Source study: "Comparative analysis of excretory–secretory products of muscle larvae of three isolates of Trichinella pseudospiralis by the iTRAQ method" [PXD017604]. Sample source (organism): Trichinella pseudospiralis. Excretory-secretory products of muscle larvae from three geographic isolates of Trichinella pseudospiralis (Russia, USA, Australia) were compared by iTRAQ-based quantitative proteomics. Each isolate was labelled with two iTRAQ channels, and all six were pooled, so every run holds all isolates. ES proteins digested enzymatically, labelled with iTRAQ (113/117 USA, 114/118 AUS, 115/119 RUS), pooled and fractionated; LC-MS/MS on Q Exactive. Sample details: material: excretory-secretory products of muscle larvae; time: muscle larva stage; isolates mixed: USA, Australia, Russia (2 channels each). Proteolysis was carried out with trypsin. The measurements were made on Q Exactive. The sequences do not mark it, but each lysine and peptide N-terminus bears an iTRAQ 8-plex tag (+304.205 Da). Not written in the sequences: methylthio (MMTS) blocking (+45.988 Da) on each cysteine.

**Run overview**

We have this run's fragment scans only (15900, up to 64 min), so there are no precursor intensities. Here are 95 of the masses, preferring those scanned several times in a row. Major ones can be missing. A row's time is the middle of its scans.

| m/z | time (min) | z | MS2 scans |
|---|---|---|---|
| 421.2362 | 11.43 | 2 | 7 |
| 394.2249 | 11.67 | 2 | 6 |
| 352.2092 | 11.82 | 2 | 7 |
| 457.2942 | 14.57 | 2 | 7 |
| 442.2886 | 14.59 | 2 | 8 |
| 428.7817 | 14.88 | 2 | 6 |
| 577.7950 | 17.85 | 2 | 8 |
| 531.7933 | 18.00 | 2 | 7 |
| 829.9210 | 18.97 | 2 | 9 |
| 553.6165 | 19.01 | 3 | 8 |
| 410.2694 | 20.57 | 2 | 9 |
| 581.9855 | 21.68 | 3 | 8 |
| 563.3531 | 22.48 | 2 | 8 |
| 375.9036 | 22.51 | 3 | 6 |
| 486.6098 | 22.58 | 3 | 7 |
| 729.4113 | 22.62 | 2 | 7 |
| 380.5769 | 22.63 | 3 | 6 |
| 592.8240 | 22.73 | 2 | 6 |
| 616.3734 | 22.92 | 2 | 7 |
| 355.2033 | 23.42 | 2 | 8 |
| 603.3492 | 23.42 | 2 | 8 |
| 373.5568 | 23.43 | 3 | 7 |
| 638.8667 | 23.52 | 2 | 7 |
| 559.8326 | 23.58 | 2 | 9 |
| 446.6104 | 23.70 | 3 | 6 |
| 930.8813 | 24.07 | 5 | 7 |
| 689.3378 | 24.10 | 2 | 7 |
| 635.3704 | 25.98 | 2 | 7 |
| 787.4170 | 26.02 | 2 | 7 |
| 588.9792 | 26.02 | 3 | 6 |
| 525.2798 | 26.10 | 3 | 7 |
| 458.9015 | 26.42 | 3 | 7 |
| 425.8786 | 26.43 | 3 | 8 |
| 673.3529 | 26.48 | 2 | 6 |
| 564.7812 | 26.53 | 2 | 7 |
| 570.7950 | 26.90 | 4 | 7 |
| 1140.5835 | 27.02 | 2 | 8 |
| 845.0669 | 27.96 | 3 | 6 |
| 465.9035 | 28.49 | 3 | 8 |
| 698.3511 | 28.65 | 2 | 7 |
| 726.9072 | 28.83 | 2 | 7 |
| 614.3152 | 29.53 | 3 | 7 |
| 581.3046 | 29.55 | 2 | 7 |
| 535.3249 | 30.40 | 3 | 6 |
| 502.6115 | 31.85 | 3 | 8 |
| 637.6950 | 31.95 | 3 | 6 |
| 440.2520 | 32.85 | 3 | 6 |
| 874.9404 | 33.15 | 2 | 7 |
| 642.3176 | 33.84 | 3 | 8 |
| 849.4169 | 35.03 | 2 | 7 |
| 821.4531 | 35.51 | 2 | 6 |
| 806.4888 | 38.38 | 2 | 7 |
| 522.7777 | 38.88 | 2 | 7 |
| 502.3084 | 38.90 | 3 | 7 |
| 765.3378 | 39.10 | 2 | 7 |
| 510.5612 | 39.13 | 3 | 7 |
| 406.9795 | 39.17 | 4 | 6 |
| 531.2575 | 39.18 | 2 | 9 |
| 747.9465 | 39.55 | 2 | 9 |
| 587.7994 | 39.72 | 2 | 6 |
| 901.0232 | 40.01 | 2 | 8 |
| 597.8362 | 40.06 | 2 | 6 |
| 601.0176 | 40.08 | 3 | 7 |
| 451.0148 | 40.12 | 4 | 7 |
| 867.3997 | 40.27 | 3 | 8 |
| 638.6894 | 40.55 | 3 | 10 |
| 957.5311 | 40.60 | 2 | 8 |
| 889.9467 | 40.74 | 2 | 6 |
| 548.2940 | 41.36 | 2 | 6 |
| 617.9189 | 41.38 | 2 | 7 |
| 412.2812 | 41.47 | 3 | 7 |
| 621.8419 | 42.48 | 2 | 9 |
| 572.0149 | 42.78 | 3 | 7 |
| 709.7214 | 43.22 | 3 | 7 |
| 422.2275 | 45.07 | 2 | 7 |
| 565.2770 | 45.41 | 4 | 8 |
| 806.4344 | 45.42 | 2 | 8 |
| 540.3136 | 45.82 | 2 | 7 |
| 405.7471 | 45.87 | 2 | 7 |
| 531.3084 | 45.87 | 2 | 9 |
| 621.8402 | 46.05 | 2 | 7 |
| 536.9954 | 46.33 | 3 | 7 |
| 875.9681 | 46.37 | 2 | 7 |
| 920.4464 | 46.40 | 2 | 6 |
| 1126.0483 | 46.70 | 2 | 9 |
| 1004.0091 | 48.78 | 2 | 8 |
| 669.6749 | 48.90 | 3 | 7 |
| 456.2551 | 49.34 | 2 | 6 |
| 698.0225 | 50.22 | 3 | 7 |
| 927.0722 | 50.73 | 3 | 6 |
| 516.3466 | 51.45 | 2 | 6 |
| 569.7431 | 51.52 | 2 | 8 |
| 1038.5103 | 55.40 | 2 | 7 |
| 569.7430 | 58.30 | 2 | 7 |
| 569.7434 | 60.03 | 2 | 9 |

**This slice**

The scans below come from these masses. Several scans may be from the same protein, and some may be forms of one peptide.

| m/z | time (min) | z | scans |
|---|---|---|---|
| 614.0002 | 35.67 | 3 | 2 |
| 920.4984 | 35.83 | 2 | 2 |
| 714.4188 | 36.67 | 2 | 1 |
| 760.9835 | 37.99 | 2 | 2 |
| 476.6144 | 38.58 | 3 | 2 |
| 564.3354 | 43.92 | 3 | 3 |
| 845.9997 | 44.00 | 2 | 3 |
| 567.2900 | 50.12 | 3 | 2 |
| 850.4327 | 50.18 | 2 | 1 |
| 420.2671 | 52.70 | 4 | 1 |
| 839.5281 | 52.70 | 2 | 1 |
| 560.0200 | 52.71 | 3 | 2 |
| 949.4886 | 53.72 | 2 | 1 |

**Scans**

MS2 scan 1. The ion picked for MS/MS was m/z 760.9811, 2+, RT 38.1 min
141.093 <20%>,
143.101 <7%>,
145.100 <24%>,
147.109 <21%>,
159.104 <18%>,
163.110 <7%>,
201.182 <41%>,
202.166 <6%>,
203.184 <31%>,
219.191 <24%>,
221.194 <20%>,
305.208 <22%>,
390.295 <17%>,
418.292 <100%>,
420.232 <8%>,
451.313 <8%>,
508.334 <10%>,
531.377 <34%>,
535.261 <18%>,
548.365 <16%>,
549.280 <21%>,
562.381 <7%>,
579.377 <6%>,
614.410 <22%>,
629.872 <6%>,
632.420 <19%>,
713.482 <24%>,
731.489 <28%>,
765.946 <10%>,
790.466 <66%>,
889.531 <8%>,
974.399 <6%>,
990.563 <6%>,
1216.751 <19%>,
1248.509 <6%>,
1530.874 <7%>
Fragment annotation: 451.313 [y1] | 508.334 [y2] | 790.466 [y5] | 889.531 [y6] | 418.292 [b1] | 531.377 [b2] | 632.420 [b3] | 731.489 [b4] | 614.410 [b3-H2O] | 713.482 [b4-H2O] | 390.295 [a1] | 305.208 [cleaved tag]
Likeliest peptide: LITVPNAGK
Match confidence: almost certain, 98%
From: DUF7107 domain-containing protein (T4E_6690, A0A0V0Y8A1)

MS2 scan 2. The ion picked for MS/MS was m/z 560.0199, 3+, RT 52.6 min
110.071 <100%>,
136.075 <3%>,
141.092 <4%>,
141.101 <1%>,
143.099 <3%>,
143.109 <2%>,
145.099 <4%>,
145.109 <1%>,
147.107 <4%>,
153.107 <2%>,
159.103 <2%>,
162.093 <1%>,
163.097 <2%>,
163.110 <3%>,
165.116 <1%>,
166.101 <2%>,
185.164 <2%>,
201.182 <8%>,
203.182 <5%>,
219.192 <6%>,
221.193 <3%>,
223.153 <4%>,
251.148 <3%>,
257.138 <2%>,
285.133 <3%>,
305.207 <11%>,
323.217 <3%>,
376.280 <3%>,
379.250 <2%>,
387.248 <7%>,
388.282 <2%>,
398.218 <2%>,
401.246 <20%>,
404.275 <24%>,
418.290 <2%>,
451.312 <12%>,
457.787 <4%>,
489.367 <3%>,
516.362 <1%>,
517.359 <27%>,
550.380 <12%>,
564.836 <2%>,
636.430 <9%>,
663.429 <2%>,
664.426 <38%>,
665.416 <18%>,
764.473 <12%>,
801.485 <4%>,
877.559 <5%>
Fragment annotation: 451.312 [y1] | 550.380 [y2] | 764.473 [y4] | 877.559 [y5] | 404.275 [b1] | 517.359 [b2] | 664.426 [b3] | 801.485 [b4] | 401.246 [b4++] | 457.787 [b5++] | 564.836 [b7++] | 376.280 [a1] | 489.367 [a2] | 636.430 [a3] | 223.153 [HL-CO internal] | 251.148 [HL internal] | 257.138 [FH-CO internal] | 285.133 [FH internal] | 110.071 [imm. H] | 305.207 [cleaved tag]
Likeliest peptide: VLFHLVDVK
Match confidence: almost certain, 99%
From: Cystatin domain-containing protein (T4A_4712, A0A0V1FVZ1)

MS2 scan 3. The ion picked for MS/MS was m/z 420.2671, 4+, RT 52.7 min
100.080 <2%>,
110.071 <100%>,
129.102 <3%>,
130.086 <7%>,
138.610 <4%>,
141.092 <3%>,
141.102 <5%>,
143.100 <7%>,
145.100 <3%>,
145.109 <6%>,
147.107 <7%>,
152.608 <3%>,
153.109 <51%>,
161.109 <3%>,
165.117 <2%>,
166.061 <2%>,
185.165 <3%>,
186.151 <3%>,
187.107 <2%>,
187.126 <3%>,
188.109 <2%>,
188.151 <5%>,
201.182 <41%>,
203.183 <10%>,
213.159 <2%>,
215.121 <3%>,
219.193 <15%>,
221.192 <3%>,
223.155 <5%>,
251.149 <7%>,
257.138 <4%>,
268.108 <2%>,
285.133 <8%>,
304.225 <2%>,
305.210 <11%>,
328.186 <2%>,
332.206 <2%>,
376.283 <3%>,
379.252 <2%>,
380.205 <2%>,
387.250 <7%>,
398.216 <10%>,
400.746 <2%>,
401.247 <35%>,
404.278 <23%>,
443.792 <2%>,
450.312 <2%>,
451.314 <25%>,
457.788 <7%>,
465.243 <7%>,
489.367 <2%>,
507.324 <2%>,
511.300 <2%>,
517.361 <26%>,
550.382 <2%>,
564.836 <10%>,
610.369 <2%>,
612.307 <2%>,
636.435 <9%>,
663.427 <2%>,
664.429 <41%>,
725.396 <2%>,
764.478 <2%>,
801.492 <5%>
Same neutral mass as scan 2, at another charge and at about the same time. Recurring here: that scan's b3, b4, b4++, b5++, b7++, y1, y2 and y4.
Fragment annotation: 451.314 [y1] | 550.382 [y2] | 764.478 [y4] | 404.278 [b1] | 517.361 [b2] | 664.429 [b3] | 801.492 [b4] | 401.247 [b4++] | 457.788 [b5++] | 507.324 [b6++] | 564.836 [b7++] | 376.283 [a1] | 489.367 [a2] | 636.435 [a3] | 185.165 [LV-CO internal] | 213.159 [LV internal] | 223.155 [HL-CO internal] | 251.149 [HL internal] | 257.138 [FH-CO internal] | 285.133 [FH internal] | 328.186 [LVD internal] | 398.216 [LFH internal] | 465.243 [HLVD internal] | 511.300 [LFHL internal] | 110.071 [imm. H] | 305.210 [cleaved tag]
Likeliest peptide: VLFHLVDVK
Match confidence: almost certain, 99%
From: Cystatin domain-containing protein (T4A_4712, A0A0V1FVZ1)

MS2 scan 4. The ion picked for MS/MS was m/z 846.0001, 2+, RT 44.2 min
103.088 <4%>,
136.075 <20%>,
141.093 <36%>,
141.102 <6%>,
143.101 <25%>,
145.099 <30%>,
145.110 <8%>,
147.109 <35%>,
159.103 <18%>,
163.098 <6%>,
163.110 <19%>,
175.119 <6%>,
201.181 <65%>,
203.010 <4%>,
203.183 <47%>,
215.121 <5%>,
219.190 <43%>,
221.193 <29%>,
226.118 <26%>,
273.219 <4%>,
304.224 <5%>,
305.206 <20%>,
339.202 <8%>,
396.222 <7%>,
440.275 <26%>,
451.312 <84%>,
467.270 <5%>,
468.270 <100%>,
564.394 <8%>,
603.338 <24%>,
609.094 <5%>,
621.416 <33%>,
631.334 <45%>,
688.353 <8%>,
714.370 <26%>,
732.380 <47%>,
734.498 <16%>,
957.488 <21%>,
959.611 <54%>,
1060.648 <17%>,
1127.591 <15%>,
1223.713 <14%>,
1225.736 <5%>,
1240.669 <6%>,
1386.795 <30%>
Fragment annotation: 451.312 [y1] | 564.394 [y2] | 621.416 [y3] | 734.498 [y4] | 959.611 [y6] | 1060.648 [y7] | 1223.713 [y8] | 468.270 [b1] | 631.334 [b2] | 732.380 [b3] | 957.488 [b5] | 1127.591 [b7] | 1240.669 [b8] | 714.370 [b3-H2O] | 440.275 [a1] | 603.338 [a2] | 226.118 [PQ internal] | 396.222 [PQLG internal] | 136.075 [imm. Y] | 305.206 [cleaved tag]
Likeliest peptide: YYTPQLGIK
Match confidence: almost certain, 99%
From: Elongation factor Ts, mitochondrial (T4A_10708, A0A0V1DWV7)

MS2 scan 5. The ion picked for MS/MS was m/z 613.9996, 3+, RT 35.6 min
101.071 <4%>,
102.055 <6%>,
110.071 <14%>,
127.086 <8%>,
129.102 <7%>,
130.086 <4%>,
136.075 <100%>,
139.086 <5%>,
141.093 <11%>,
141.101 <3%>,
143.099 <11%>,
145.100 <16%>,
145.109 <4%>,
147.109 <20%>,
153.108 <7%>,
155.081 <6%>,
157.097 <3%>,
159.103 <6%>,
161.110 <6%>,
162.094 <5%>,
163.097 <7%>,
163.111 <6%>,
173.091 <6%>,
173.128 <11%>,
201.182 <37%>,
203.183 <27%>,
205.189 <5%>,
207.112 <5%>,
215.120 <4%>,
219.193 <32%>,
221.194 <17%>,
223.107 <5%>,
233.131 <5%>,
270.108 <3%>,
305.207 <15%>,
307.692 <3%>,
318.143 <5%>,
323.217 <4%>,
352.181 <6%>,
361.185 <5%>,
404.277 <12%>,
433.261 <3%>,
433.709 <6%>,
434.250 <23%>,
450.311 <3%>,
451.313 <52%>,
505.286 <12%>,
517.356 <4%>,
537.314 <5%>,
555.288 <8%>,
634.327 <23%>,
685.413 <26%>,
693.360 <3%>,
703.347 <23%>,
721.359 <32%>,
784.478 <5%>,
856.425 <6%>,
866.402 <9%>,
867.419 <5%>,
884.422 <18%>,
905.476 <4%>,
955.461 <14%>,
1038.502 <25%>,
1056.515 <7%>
Fragment annotation: 451.313 [y1] | 307.692 [y2++] | 685.413 [y3] | 784.478 [y4] | 434.250 [b1] | 505.286 [b2] | 634.327 [b3] | 721.359 [b4] | 884.422 [b5] | 955.461 [b6] | 1056.515 [b7] | 703.347 [b4-H2O] | 866.402 [b5-H2O] | 1038.502 [b7-H2O] | 693.360 [a4] | 856.425 [a5] | 155.081 [AT-H2O internal] | 173.091 [AT internal] | 102.055 [imm. E] | 136.075 [imm. Y] | 305.207 [cleaved tag]
Likeliest peptide: EAESYATVAYK
Match confidence: almost certain, 99%
From: Elongation factor Ts, mitochondrial (T4A_10708, A0A0V1DWV7)

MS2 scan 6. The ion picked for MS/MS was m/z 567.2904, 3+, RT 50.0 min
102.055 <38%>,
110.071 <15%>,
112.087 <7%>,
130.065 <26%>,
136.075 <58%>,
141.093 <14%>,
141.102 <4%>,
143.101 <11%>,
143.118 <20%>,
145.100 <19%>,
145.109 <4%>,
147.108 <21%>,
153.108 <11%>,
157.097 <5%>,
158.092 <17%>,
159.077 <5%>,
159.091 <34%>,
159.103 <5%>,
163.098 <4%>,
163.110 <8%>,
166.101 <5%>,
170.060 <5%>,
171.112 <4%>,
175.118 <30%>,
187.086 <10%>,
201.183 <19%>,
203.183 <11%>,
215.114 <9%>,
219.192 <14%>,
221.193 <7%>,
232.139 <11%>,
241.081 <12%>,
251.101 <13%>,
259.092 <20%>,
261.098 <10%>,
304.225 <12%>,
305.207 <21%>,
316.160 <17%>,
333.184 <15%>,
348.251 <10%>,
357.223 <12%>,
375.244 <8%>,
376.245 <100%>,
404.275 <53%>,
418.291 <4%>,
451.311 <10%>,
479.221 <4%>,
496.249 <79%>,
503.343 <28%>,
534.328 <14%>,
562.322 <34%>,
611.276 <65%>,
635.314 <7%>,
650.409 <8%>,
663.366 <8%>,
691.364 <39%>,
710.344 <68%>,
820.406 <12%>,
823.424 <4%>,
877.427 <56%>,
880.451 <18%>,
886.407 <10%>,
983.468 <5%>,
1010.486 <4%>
Fragment annotation: 175.118 [y1] | 232.139 [y2] | 333.184 [y3] | 496.249 [y4] | 611.276 [y5] | 710.344 [y6] | 823.424 [y7] | 880.451 [y8] | 376.245 [b1] | 562.322 [b2] | 691.364 [b3] | 820.406 [b4] | 877.427 [b5] | 158.092 [y1-NH3] | 215.114 [y2-NH3] | 316.160 [y3-NH3] | 479.221 [y4-NH3] | 348.251 [a1] | 534.328 [a2] | 663.366 [a3] | 143.118 [GI-CO internal] | 171.112 [GI internal] | 241.081 [EE-H2O internal] | 259.092 [EE internal] | 102.055 [imm. E] | 112.087 [imm. R-NH3] | 136.075 [imm. Y] | 159.091 [imm. W]
Likeliest peptide: AWEEGIVDYTGR
Match confidence: almost certain, 99%
From: glycogenin glucosyltransferase (GYG1, A0A0V1IE34)

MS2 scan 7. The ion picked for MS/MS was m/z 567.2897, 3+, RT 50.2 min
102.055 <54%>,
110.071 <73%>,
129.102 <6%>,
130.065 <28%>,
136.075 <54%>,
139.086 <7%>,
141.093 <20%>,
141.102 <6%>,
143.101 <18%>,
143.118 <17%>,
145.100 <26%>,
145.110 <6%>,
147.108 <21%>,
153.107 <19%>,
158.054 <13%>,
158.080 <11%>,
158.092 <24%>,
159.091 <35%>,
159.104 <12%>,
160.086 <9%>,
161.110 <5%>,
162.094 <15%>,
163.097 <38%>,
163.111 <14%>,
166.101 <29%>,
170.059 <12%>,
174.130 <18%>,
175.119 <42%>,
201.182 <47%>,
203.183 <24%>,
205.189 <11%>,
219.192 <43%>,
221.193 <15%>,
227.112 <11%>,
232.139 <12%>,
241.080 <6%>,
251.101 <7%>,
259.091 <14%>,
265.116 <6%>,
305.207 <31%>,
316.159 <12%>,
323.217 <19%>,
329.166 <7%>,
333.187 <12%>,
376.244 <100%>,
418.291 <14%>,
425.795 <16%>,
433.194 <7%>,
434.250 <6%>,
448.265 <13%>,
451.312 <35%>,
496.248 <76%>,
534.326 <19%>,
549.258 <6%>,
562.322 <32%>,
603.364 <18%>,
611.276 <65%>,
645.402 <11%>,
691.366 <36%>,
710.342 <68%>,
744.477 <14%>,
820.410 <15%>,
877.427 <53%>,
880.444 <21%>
Same precursor as scan 6 and at about the same time. The peaks in common include that scan's b5, y1, y2, y3, y4, y5, y6 and y8.
Fragment annotation: 175.119 [y1] | 232.139 [y2] | 333.187 [y3] | 496.248 [y4] | 611.276 [y5] | 710.342 [y6] | 880.444 [y8] | 376.244 [b1] | 562.322 [b2] | 691.366 [b3] | 820.410 [b4] | 877.427 [b5] | 158.092 [y1-NH3] | 316.159 [y3-NH3] | 534.326 [a2] | 241.080 [EE-H2O internal] | 259.091 [EE internal] | 265.116 [YT internal] | 102.055 [imm. E] | 136.075 [imm. Y] | 159.091 [imm. W]
Likeliest peptide: AWEEGIVDYTGR
Match confidence: almost certain, 99%
From: glycogenin glucosyltransferase (GYG1, A0A0V1IE34)

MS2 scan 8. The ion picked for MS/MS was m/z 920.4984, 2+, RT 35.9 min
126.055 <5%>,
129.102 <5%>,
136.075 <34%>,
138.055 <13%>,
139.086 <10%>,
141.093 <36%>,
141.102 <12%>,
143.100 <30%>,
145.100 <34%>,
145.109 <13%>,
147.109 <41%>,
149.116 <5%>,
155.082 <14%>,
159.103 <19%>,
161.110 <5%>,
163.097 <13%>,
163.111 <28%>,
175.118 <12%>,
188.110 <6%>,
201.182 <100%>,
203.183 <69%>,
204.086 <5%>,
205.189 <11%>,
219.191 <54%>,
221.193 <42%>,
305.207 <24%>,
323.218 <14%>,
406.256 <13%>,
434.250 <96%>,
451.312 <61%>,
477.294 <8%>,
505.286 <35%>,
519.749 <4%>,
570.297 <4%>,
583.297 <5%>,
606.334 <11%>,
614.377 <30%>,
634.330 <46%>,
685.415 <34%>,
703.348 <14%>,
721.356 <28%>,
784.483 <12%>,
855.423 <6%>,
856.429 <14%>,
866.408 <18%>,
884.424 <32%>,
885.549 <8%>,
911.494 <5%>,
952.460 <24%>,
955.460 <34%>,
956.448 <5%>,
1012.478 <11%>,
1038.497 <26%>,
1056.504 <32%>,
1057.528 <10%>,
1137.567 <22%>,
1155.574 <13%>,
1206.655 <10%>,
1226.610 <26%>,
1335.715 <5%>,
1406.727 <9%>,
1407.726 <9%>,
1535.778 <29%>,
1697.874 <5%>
Same neutral mass as scan 5, in a different charge state and at about the same time. The peaks in common include scan 5's b3, b4, b5, b6, b7, y1, y3 and y4.
Fragment annotation: 451.312 [y1] | 614.377 [y2] | 685.415 [y3] | 784.483 [y4] | 1206.655 [y8] | 1335.715 [y9] | 1406.727 [y10] | 434.250 [b1] | 505.286 [b2] | 634.330 [b3] | 721.356 [b4] | 884.424 [b5] | 955.460 [b6] | 1056.504 [b7] | 1155.574 [b8] | 1226.610 [b9] | 703.348 [b4-H2O] | 866.408 [b5-H2O] | 1038.497 [b7-H2O] | 1137.567 [b8-H2O] | 406.256 [a1] | 477.294 [a2] | 606.334 [a3] | 856.429 [a5] | 911.494 [precursor-H2O++] | 136.075 [imm. Y] | 1407.726 [y10 isotope]
Likeliest peptide: EAESYATVAYK
Match confidence: almost certain, 99%
From: Elongation factor Ts, mitochondrial (T4A_10708, A0A0V1DWV7)

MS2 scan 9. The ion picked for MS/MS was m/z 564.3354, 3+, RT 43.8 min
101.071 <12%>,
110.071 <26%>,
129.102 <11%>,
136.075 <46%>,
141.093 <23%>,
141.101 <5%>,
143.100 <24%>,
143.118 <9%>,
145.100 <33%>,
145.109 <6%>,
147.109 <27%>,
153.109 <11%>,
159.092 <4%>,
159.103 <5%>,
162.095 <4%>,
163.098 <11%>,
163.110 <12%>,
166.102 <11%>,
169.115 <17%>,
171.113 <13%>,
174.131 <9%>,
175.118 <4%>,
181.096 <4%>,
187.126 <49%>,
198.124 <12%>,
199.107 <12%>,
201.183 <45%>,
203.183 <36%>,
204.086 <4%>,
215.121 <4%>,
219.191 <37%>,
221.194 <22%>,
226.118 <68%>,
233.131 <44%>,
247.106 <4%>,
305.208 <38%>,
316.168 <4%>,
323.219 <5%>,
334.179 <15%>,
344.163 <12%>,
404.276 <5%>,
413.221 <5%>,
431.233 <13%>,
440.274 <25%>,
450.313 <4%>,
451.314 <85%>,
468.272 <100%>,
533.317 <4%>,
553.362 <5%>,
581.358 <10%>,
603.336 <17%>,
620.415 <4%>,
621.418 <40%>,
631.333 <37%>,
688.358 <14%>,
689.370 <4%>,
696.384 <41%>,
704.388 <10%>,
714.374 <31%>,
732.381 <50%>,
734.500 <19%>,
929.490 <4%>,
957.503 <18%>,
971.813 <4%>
Same neutral mass as scan 4, in a different charge state and at about the same time. Recurring here: that scan's b1, b2, b3, y1, y3 and y4.
Fragment annotation: 451.314 [y1] | 621.418 [y3] | 734.500 [y4] | 468.272 [b1] | 631.333 [b2] | 732.381 [b3] | 714.374 [b3-H2O] | 440.274 [a1] | 603.336 [a2] | 704.388 [a3] | 101.071 [imm. Q] | 136.075 [imm. Y] | 305.208 [cleaved tag]
Likeliest peptide: YYTPQLGIK
Match confidence: almost certain, 99%
From: Elongation factor Ts, mitochondrial (T4A_10708, A0A0V1DWV7)

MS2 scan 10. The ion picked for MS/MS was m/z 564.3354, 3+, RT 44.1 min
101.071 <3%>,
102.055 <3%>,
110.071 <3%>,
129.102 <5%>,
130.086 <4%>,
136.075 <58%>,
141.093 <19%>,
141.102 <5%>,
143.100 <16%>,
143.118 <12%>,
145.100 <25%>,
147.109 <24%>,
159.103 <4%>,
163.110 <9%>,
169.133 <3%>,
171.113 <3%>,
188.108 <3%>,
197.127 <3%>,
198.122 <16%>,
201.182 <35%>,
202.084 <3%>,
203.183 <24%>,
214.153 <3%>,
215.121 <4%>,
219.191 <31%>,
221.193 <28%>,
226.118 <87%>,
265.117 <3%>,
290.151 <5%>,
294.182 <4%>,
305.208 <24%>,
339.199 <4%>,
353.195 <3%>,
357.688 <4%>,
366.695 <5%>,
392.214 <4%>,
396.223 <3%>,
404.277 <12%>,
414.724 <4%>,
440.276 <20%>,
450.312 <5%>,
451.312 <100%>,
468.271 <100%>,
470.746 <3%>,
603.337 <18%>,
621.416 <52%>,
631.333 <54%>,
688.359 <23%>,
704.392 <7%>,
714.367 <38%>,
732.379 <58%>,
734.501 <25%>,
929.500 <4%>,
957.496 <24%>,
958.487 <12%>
The same precursor as scan 9 and at about the same time. Shared peaks include that scan's b1, b2, b3, y1, y3 and y4.
Fragment annotation: 451.312 [y1] | 621.416 [y3] | 734.501 [y4] | 468.271 [b1] | 631.333 [b2] | 732.379 [b3] | 957.496 [b5] | 714.367 [b3-H2O] | 440.276 [a1] | 603.337 [a2] | 929.500 [a5] | 143.118 [LG-CO internal] | 171.113 [LG internal] | 198.122 [PQ-CO internal] | 226.118 [PQ internal] | 265.117 [YT internal] | 339.199 [PQL internal] | 396.223 [PQLG internal] | 101.071 [imm. Q] | 136.075 [imm. Y] | 305.208 [cleaved tag]
Likeliest peptide: YYTPQLGIK
Match confidence: almost certain, 99%
From: Elongation factor Ts, mitochondrial (T4A_10708, A0A0V1DWV7)

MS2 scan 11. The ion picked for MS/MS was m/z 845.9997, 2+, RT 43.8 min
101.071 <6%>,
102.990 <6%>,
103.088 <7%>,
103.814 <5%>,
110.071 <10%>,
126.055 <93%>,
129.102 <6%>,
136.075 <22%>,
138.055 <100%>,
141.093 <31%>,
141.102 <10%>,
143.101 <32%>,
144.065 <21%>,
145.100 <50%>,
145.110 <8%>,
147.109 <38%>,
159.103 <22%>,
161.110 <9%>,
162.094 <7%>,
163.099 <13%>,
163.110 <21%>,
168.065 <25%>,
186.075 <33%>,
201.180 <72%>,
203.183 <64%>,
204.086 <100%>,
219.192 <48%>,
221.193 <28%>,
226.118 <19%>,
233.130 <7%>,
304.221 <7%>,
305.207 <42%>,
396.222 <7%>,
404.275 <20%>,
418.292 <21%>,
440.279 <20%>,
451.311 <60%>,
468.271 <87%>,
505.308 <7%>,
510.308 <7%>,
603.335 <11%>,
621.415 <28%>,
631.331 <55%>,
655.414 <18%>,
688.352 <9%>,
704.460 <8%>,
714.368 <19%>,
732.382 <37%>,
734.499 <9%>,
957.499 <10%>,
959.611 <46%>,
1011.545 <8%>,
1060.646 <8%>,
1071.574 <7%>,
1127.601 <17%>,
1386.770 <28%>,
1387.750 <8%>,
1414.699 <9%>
The same neutral mass as scan 9, at another charge and at about the same time. The peaks in common include that scan's b1, b2, b3, y1, y3 and y4.
Fragment annotation: 451.311 [y1] | 621.415 [y3] | 734.499 [y4] | 959.611 [y6] | 1060.646 [y7] | 468.271 [b1] | 631.331 [b2] | 732.382 [b3] | 957.499 [b5] | 1127.601 [b7] | 714.368 [b3-H2O] | 440.279 [a1] | 603.335 [a2] | 396.222 [PQLG internal] | 101.071 [imm. Q] | 136.075 [imm. Y] | 305.207 [cleaved tag]
Likeliest peptide: YYTPQLGIK
Match confidence: almost certain, 99%
From: Elongation factor Ts, mitochondrial (T4A_10708, A0A0V1DWV7)

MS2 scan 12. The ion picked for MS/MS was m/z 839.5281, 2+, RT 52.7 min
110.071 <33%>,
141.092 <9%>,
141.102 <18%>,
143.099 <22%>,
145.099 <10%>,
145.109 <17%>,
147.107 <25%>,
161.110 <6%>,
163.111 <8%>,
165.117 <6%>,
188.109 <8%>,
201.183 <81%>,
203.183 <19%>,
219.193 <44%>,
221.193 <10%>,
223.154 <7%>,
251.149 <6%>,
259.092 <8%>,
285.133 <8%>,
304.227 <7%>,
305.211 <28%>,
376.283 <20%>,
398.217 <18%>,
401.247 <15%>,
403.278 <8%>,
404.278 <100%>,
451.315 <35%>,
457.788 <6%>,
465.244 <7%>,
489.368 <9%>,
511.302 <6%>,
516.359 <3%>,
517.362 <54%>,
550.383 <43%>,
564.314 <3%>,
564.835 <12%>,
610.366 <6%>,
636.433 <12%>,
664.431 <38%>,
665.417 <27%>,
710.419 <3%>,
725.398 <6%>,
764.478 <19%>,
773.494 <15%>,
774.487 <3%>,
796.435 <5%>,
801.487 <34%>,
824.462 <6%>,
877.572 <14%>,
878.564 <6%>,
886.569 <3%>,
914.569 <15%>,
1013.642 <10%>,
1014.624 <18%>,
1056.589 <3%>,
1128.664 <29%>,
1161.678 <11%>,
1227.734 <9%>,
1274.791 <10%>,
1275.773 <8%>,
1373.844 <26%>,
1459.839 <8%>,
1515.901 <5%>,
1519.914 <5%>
The same neutral mass as scan 3, in a different charge state and at about the same time. Shared peaks include that scan's b3, b4, b4++, b5++, b7++, y1, y2 and y4.
Fragment annotation: 451.315 [y1] | 550.383 [y2] | 764.478 [y4] | 1014.624 [y6] | 1161.678 [y7] | 404.278 [b1] | 517.362 [b2] | 664.431 [b3] | 801.487 [b4] | 401.247 [b4++] | 914.569 [b5] | 457.788 [b5++] | 1013.642 [b6] | 1128.664 [b7] | 564.835 [b7++] | 1227.734 [b8] | 376.283 [a1] | 489.368 [a2] | 636.433 [a3] | 773.494 [a4] | 223.154 [HL-CO internal] | 251.149 [HL internal] | 285.133 [FH internal] | 398.217 [LFH internal] | 465.244 [HLVD internal] | 511.302 [LFHL internal] | 110.071 [imm. H] | 305.211 [cleaved tag]
Likeliest peptide: VLFHLVDVK
Match confidence: almost certain, 99%
From: Cystatin domain-containing protein (T4A_4712, A0A0V1FVZ1)

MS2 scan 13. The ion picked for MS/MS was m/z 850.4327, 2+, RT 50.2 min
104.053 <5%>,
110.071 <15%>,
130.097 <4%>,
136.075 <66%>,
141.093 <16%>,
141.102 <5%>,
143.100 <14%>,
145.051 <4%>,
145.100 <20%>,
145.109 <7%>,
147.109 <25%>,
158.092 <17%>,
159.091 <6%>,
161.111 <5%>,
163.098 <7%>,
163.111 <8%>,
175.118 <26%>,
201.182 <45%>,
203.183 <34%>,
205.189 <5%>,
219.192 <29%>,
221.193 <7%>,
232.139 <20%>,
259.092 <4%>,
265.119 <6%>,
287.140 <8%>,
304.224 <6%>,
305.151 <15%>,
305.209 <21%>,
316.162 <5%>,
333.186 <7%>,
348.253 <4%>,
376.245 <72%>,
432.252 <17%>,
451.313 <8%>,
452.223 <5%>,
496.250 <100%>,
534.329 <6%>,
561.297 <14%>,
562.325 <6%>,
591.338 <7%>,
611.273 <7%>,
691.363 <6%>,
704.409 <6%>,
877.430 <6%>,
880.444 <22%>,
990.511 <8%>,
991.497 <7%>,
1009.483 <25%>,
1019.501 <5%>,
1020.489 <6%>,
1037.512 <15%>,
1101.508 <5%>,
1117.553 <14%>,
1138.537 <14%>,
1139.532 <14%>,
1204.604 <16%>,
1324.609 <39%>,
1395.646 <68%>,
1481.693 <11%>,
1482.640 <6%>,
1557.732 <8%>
The same neutral mass as scan 6, at another charge and at about the same time. Recurring here: that scan's b3, b5, y1, y2, y3, y4, y5 and y8.
Fragment annotation: 175.118 [y1] | 232.139 [y2] | 333.186 [y3] | 496.250 [y4] | 611.273 [y5] | 880.444 [y8] | 1009.483 [y9] | 1138.537 [y10] | 1324.609 [y11] | 376.245 [b1] | 562.325 [b2] | 691.363 [b3] | 877.430 [b5] | 990.511 [b6] | 1204.604 [b8] | 158.092 [y1-NH3] | 316.162 [y3-NH3] | 348.253 [a1] | 534.329 [a2] | 259.092 [EE internal] | 265.119 [YT internal] | 136.075 [imm. Y] | 159.091 [imm. W] | 305.209 [cleaved tag] | 1139.532 [y10 isotope]
Likeliest peptide: AWEEGIVDYTGR
Match confidence: almost certain, 99%
From: glycogenin glucosyltransferase (GYG1, A0A0V1IE34)

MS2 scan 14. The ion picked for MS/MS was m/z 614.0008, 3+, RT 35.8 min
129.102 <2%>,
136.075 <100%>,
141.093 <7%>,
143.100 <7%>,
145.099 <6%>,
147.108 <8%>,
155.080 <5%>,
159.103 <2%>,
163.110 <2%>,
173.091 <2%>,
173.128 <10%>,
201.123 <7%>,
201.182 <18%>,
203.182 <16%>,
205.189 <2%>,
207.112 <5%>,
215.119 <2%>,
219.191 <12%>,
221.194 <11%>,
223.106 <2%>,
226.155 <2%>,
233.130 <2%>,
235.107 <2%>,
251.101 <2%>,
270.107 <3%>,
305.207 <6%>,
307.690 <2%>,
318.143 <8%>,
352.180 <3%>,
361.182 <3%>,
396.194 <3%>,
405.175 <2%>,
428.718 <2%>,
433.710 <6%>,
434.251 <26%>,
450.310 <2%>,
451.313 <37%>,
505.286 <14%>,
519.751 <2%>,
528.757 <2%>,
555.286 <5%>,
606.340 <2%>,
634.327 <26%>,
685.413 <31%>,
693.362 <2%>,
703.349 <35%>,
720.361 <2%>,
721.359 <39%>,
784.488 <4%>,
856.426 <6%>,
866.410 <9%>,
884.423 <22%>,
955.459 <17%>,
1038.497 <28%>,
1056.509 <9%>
Same neutral mass as scan 8, in a different charge state and at about the same time. Shared peaks include scan 8's b3, b4, b5, b6, b7, y1, y3 and y4.
Fragment annotation: 451.313 [y1] | 307.690 [y2++] | 685.413 [y3] | 784.488 [y4] | 434.251 [b1] | 505.286 [b2] | 634.327 [b3] | 721.359 [b4] | 884.423 [b5] | 955.459 [b6] | 1056.509 [b7] | 703.349 [b4-H2O] | 866.410 [b5-H2O] | 1038.497 [b7-H2O] | 606.340 [a3] | 693.362 [a4] | 856.426 [a5] | 155.080 [AT-H2O internal] | 173.091 [AT internal] | 173.128 [TV-CO internal] | 201.123 [TV internal] | 207.112 [YA-CO internal] | 223.106 [SY-CO internal] | 235.107 [YA internal] | 251.101 [SY internal] | 136.075 [imm. Y]
Likeliest peptide: EAESYATVAYK
Match confidence: almost certain, 99%
From: Elongation factor Ts, mitochondrial (T4A_10708, A0A0V1DWV7)

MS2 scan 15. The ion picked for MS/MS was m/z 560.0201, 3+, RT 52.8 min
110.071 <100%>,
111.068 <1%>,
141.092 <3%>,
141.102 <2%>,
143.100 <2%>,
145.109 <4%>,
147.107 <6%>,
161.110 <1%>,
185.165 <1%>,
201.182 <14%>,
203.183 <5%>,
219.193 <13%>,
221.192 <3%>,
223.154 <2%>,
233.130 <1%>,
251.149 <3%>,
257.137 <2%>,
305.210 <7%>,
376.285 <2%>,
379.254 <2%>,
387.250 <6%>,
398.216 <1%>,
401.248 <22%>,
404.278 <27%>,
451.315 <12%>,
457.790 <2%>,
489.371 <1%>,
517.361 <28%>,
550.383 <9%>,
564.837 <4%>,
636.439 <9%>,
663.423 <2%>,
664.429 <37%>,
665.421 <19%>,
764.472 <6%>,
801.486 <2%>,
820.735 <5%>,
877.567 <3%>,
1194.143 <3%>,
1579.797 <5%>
Same precursor as scan 2 and at about the same time. Shared peaks include scan 2's b4, b4++, b5++, b7++, y1, y2, y4 and y5.
Fragment annotation: 451.315 [y1] | 550.383 [y2] | 764.472 [y4] | 877.567 [y5] | 404.278 [b1] | 517.361 [b2] | 664.429 [b3] | 801.486 [b4] | 401.248 [b4++] | 457.790 [b5++] | 564.837 [b7++] | 376.285 [a1] | 489.371 [a2] | 636.439 [a3] | 223.154 [HL-CO internal] | 251.149 [HL internal] | 398.216 [LFH internal] | 110.071 [imm. H] | 305.210 [cleaved tag]
Likeliest peptide: VLFHLVDVK
Match confidence: almost certain, 99%
From: Cystatin domain-containing protein (T4A_4712, A0A0V1FVZ1)

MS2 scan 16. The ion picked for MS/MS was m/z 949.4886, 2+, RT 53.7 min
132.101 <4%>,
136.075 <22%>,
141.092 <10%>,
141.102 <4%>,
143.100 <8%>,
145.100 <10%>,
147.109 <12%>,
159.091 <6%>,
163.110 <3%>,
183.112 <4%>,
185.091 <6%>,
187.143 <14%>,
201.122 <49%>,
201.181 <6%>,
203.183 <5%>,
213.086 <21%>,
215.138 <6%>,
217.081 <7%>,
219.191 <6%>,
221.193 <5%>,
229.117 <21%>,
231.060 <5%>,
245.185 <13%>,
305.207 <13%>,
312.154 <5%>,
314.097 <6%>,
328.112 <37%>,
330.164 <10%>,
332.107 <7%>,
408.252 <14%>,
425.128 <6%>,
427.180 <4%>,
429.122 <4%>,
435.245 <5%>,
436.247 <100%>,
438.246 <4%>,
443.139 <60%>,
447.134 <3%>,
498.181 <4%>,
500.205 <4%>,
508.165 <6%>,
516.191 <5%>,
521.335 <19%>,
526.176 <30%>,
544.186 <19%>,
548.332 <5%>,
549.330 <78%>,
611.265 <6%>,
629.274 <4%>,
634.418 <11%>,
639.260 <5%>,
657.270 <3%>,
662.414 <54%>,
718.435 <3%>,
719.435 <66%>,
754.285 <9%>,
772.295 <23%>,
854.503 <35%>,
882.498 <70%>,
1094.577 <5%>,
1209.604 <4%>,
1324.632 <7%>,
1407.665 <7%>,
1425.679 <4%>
Fragment annotation: 132.101 [y1] | 245.185 [y2] | 436.247 [b1] | 549.330 [b2] | 662.414 [b3] | 719.435 [b4] | 882.498 [b5] | 1094.577 [b7] | 1209.604 [b8] | 1324.632 [b9] | 1425.679 [b10] | 1407.665 [b10-H2O] | 408.252 [a1] | 521.335 [a2] | 634.418 [a3] | 854.503 [a5] | 185.091 [PD-CO internal] | 187.143 [TI-CO internal] | 201.122 [ID-CO internal] | 213.086 [PD internal] | 215.138 [TI internal] | 217.081 [DT internal] | 229.117 [ID internal] | 231.060 [DD internal] | 312.154 [DTI-H2O internal] | 314.097 [DDT-H2O internal] | 328.112 [PDD internal] | 330.164 [DTI internal] | 332.107 [DDT internal] | 443.139 [PDDD internal] | 447.134 [DDDT internal] | 544.186 [PDDDT internal] | 657.270 [PDDDTI internal] | 136.075 [imm. Y]
Likeliest peptide: MLIGYPDDDTIDLL
Match confidence: almost certain, 99%
From: DUF7107 domain-containing protein (T4E_6690, A0A0V0Y8A1)

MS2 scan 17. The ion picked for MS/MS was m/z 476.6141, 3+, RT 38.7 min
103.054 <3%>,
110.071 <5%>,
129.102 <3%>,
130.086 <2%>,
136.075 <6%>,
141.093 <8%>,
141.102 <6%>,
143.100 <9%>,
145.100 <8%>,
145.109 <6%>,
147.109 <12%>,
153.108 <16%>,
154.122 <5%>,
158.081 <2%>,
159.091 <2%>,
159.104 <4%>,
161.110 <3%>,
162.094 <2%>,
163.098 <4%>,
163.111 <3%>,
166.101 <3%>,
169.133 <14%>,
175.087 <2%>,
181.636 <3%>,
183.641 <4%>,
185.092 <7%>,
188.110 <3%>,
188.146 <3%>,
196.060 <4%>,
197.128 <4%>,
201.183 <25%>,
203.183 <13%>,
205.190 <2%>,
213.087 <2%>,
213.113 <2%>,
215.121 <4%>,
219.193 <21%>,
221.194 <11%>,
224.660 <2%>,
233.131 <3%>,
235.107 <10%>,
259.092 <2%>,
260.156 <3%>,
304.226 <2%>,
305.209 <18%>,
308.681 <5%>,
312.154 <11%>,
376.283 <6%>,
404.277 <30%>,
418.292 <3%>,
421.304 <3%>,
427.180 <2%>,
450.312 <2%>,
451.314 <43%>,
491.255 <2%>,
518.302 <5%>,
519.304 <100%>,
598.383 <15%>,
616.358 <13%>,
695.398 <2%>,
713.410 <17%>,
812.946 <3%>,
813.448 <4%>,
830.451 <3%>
Fragment annotation: 451.314 [y1] | 598.383 [y2] | 713.410 [y3] | 404.277 [b1] | 519.304 [b2] | 616.358 [b3] | 830.451 [b5] | 695.398 [y3-H2O] | 376.283 [a1] | 169.133 [PV-CO internal] | 185.092 [DP-CO internal] | 197.128 [PV internal] | 213.087 [DP internal] | 312.154 [DPV internal] | 427.180 [DPVN[Deamidated] internal] | 305.209 [cleaved tag]
Likeliest peptide: VDPVN[Deamidated]FK
Match confidence: almost certain, 99%
From: Hemoglobin subunit alpha (HBA, P01966, Bos taurus) (or a close relative), a common contaminant

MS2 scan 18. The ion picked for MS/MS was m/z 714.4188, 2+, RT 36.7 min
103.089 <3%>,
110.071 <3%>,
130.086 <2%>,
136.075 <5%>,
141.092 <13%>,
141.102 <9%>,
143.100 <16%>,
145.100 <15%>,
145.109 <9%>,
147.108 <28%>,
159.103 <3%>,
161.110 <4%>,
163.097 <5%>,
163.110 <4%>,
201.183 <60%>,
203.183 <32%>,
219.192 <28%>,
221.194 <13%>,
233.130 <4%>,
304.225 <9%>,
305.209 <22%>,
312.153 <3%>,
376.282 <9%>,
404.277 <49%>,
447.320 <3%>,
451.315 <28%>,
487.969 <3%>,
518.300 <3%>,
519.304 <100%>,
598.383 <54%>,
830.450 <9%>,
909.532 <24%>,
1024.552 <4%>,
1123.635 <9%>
The same neutral mass as scan 17, in a different charge state, but 2 min earlier. Recurring here: scan 17's b1, b2, b5, y1 and y2.
Fragment annotation: 451.315 [y1] | 598.383 [y2] | 909.532 [y5] | 1024.552 [y6] | 404.277 [b1] | 519.304 [b2] | 830.450 [b5] | 376.282 [a1] | 312.153 [DPV internal] | 305.209 [cleaved tag]
Likeliest peptide: VDPVN[Deamidated]FK
Match confidence: highly likely, 95%
From: Hemoglobin subunit alpha (HBA, P01966, Bos taurus) (or a close relative), a common contaminant

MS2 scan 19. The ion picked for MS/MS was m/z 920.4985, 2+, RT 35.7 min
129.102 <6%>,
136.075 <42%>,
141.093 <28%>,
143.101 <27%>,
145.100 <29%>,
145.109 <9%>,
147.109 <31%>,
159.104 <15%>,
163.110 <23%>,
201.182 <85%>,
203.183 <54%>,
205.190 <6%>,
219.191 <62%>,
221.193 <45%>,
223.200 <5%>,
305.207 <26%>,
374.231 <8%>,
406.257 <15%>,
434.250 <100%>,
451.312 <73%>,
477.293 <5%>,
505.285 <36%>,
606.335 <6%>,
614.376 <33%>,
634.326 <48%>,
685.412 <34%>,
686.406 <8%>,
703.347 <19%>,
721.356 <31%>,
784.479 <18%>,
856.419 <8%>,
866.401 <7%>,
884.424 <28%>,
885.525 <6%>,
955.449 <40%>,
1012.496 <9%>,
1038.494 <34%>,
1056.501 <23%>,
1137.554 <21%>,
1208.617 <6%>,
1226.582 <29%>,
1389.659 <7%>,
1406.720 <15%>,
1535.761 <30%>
Same precursor as scan 8 and at about the same time. Recurring here: scan 8's b5, b6, b7, y1, y2, y3, y4 and y10.
Fragment annotation: 451.312 [y1] | 614.376 [y2] | 685.412 [y3] | 784.479 [y4] | 885.525 [y5] | 1406.720 [y10] | 434.250 [b1] | 505.285 [b2] | 634.326 [b3] | 721.356 [b4] | 884.424 [b5] | 955.449 [b6] | 1056.501 [b7] | 1389.659 [b10] | 703.347 [b4-H2O] | 866.401 [b5-H2O] | 1038.494 [b7-H2O] | 1137.554 [b8-H2O] | 406.257 [a1] | 477.293 [a2] | 606.335 [a3] | 856.419 [a5] | 136.075 [imm. Y] | 305.207 [cleaved tag]
Likeliest peptide: EAESYATVAYK
Match confidence: almost certain, 99%
From: Elongation factor Ts, mitochondrial (T4A_10708, A0A0V1DWV7)

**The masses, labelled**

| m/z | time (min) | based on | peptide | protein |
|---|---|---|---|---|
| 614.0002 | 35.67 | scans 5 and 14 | EAESYATVAYK | Elongation factor Ts, mitochondrial (A0A0V1DWV7) |
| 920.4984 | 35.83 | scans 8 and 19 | EAESYATVAYK | Elongation factor Ts, mitochondrial (A0A0V1DWV7) |
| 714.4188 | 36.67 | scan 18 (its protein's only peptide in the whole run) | VDPVN[Deamidated]FK | HBA of Bos taurus (or a close relative), a contaminant (rests on one peptide) |
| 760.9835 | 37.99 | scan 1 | LITVPNAGK | DUF7107 domain-containing protein (A0A0V0Y8A1) |
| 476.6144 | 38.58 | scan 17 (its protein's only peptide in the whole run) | VDPVN[Deamidated]FK | HBA of Bos taurus (or a close relative), a contaminant (rests on one peptide) |
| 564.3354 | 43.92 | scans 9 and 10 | YYTPQLGIK | Elongation factor Ts, mitochondrial (A0A0V1DWV7) |
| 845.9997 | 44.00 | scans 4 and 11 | YYTPQLGIK | Elongation factor Ts, mitochondrial (A0A0V1DWV7) |
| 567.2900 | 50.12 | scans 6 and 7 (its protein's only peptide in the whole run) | AWEEGIVDYTGR | GYG1 (rests on one peptide) |
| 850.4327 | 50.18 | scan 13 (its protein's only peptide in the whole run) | AWEEGIVDYTGR | GYG1 (rests on one peptide) |
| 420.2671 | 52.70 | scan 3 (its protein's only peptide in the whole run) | VLFHLVDVK | Cystatin domain-containing protein (A0A0V1FVZ1) (rests on one peptide) |
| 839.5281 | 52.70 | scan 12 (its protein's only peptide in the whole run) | VLFHLVDVK | Cystatin domain-containing protein (A0A0V1FVZ1) (rests on one peptide) |
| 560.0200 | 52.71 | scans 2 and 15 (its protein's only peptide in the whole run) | VLFHLVDVK | Cystatin domain-containing protein (A0A0V1FVZ1) (rests on one peptide) |
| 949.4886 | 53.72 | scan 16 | MLIGYPDDDTIDLL | DUF7107 domain-containing protein (A0A0V0Y8A1) |

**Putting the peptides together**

- Scans 1 and 16: 2 peptides of DUF7107 domain-containing protein (T4E_6690, A0A0V0Y8A1). These scans cover residues 190-198 and 256-269 of its 269 residues.
- Scans 4, 5, 8, 9, 10, 11, 14 and 19: 2 peptides of Elongation factor Ts, mitochondrial (T4A_10708, A0A0V1DWV7). These scans cover residues 447-455 and 568-578 of its 650 residues.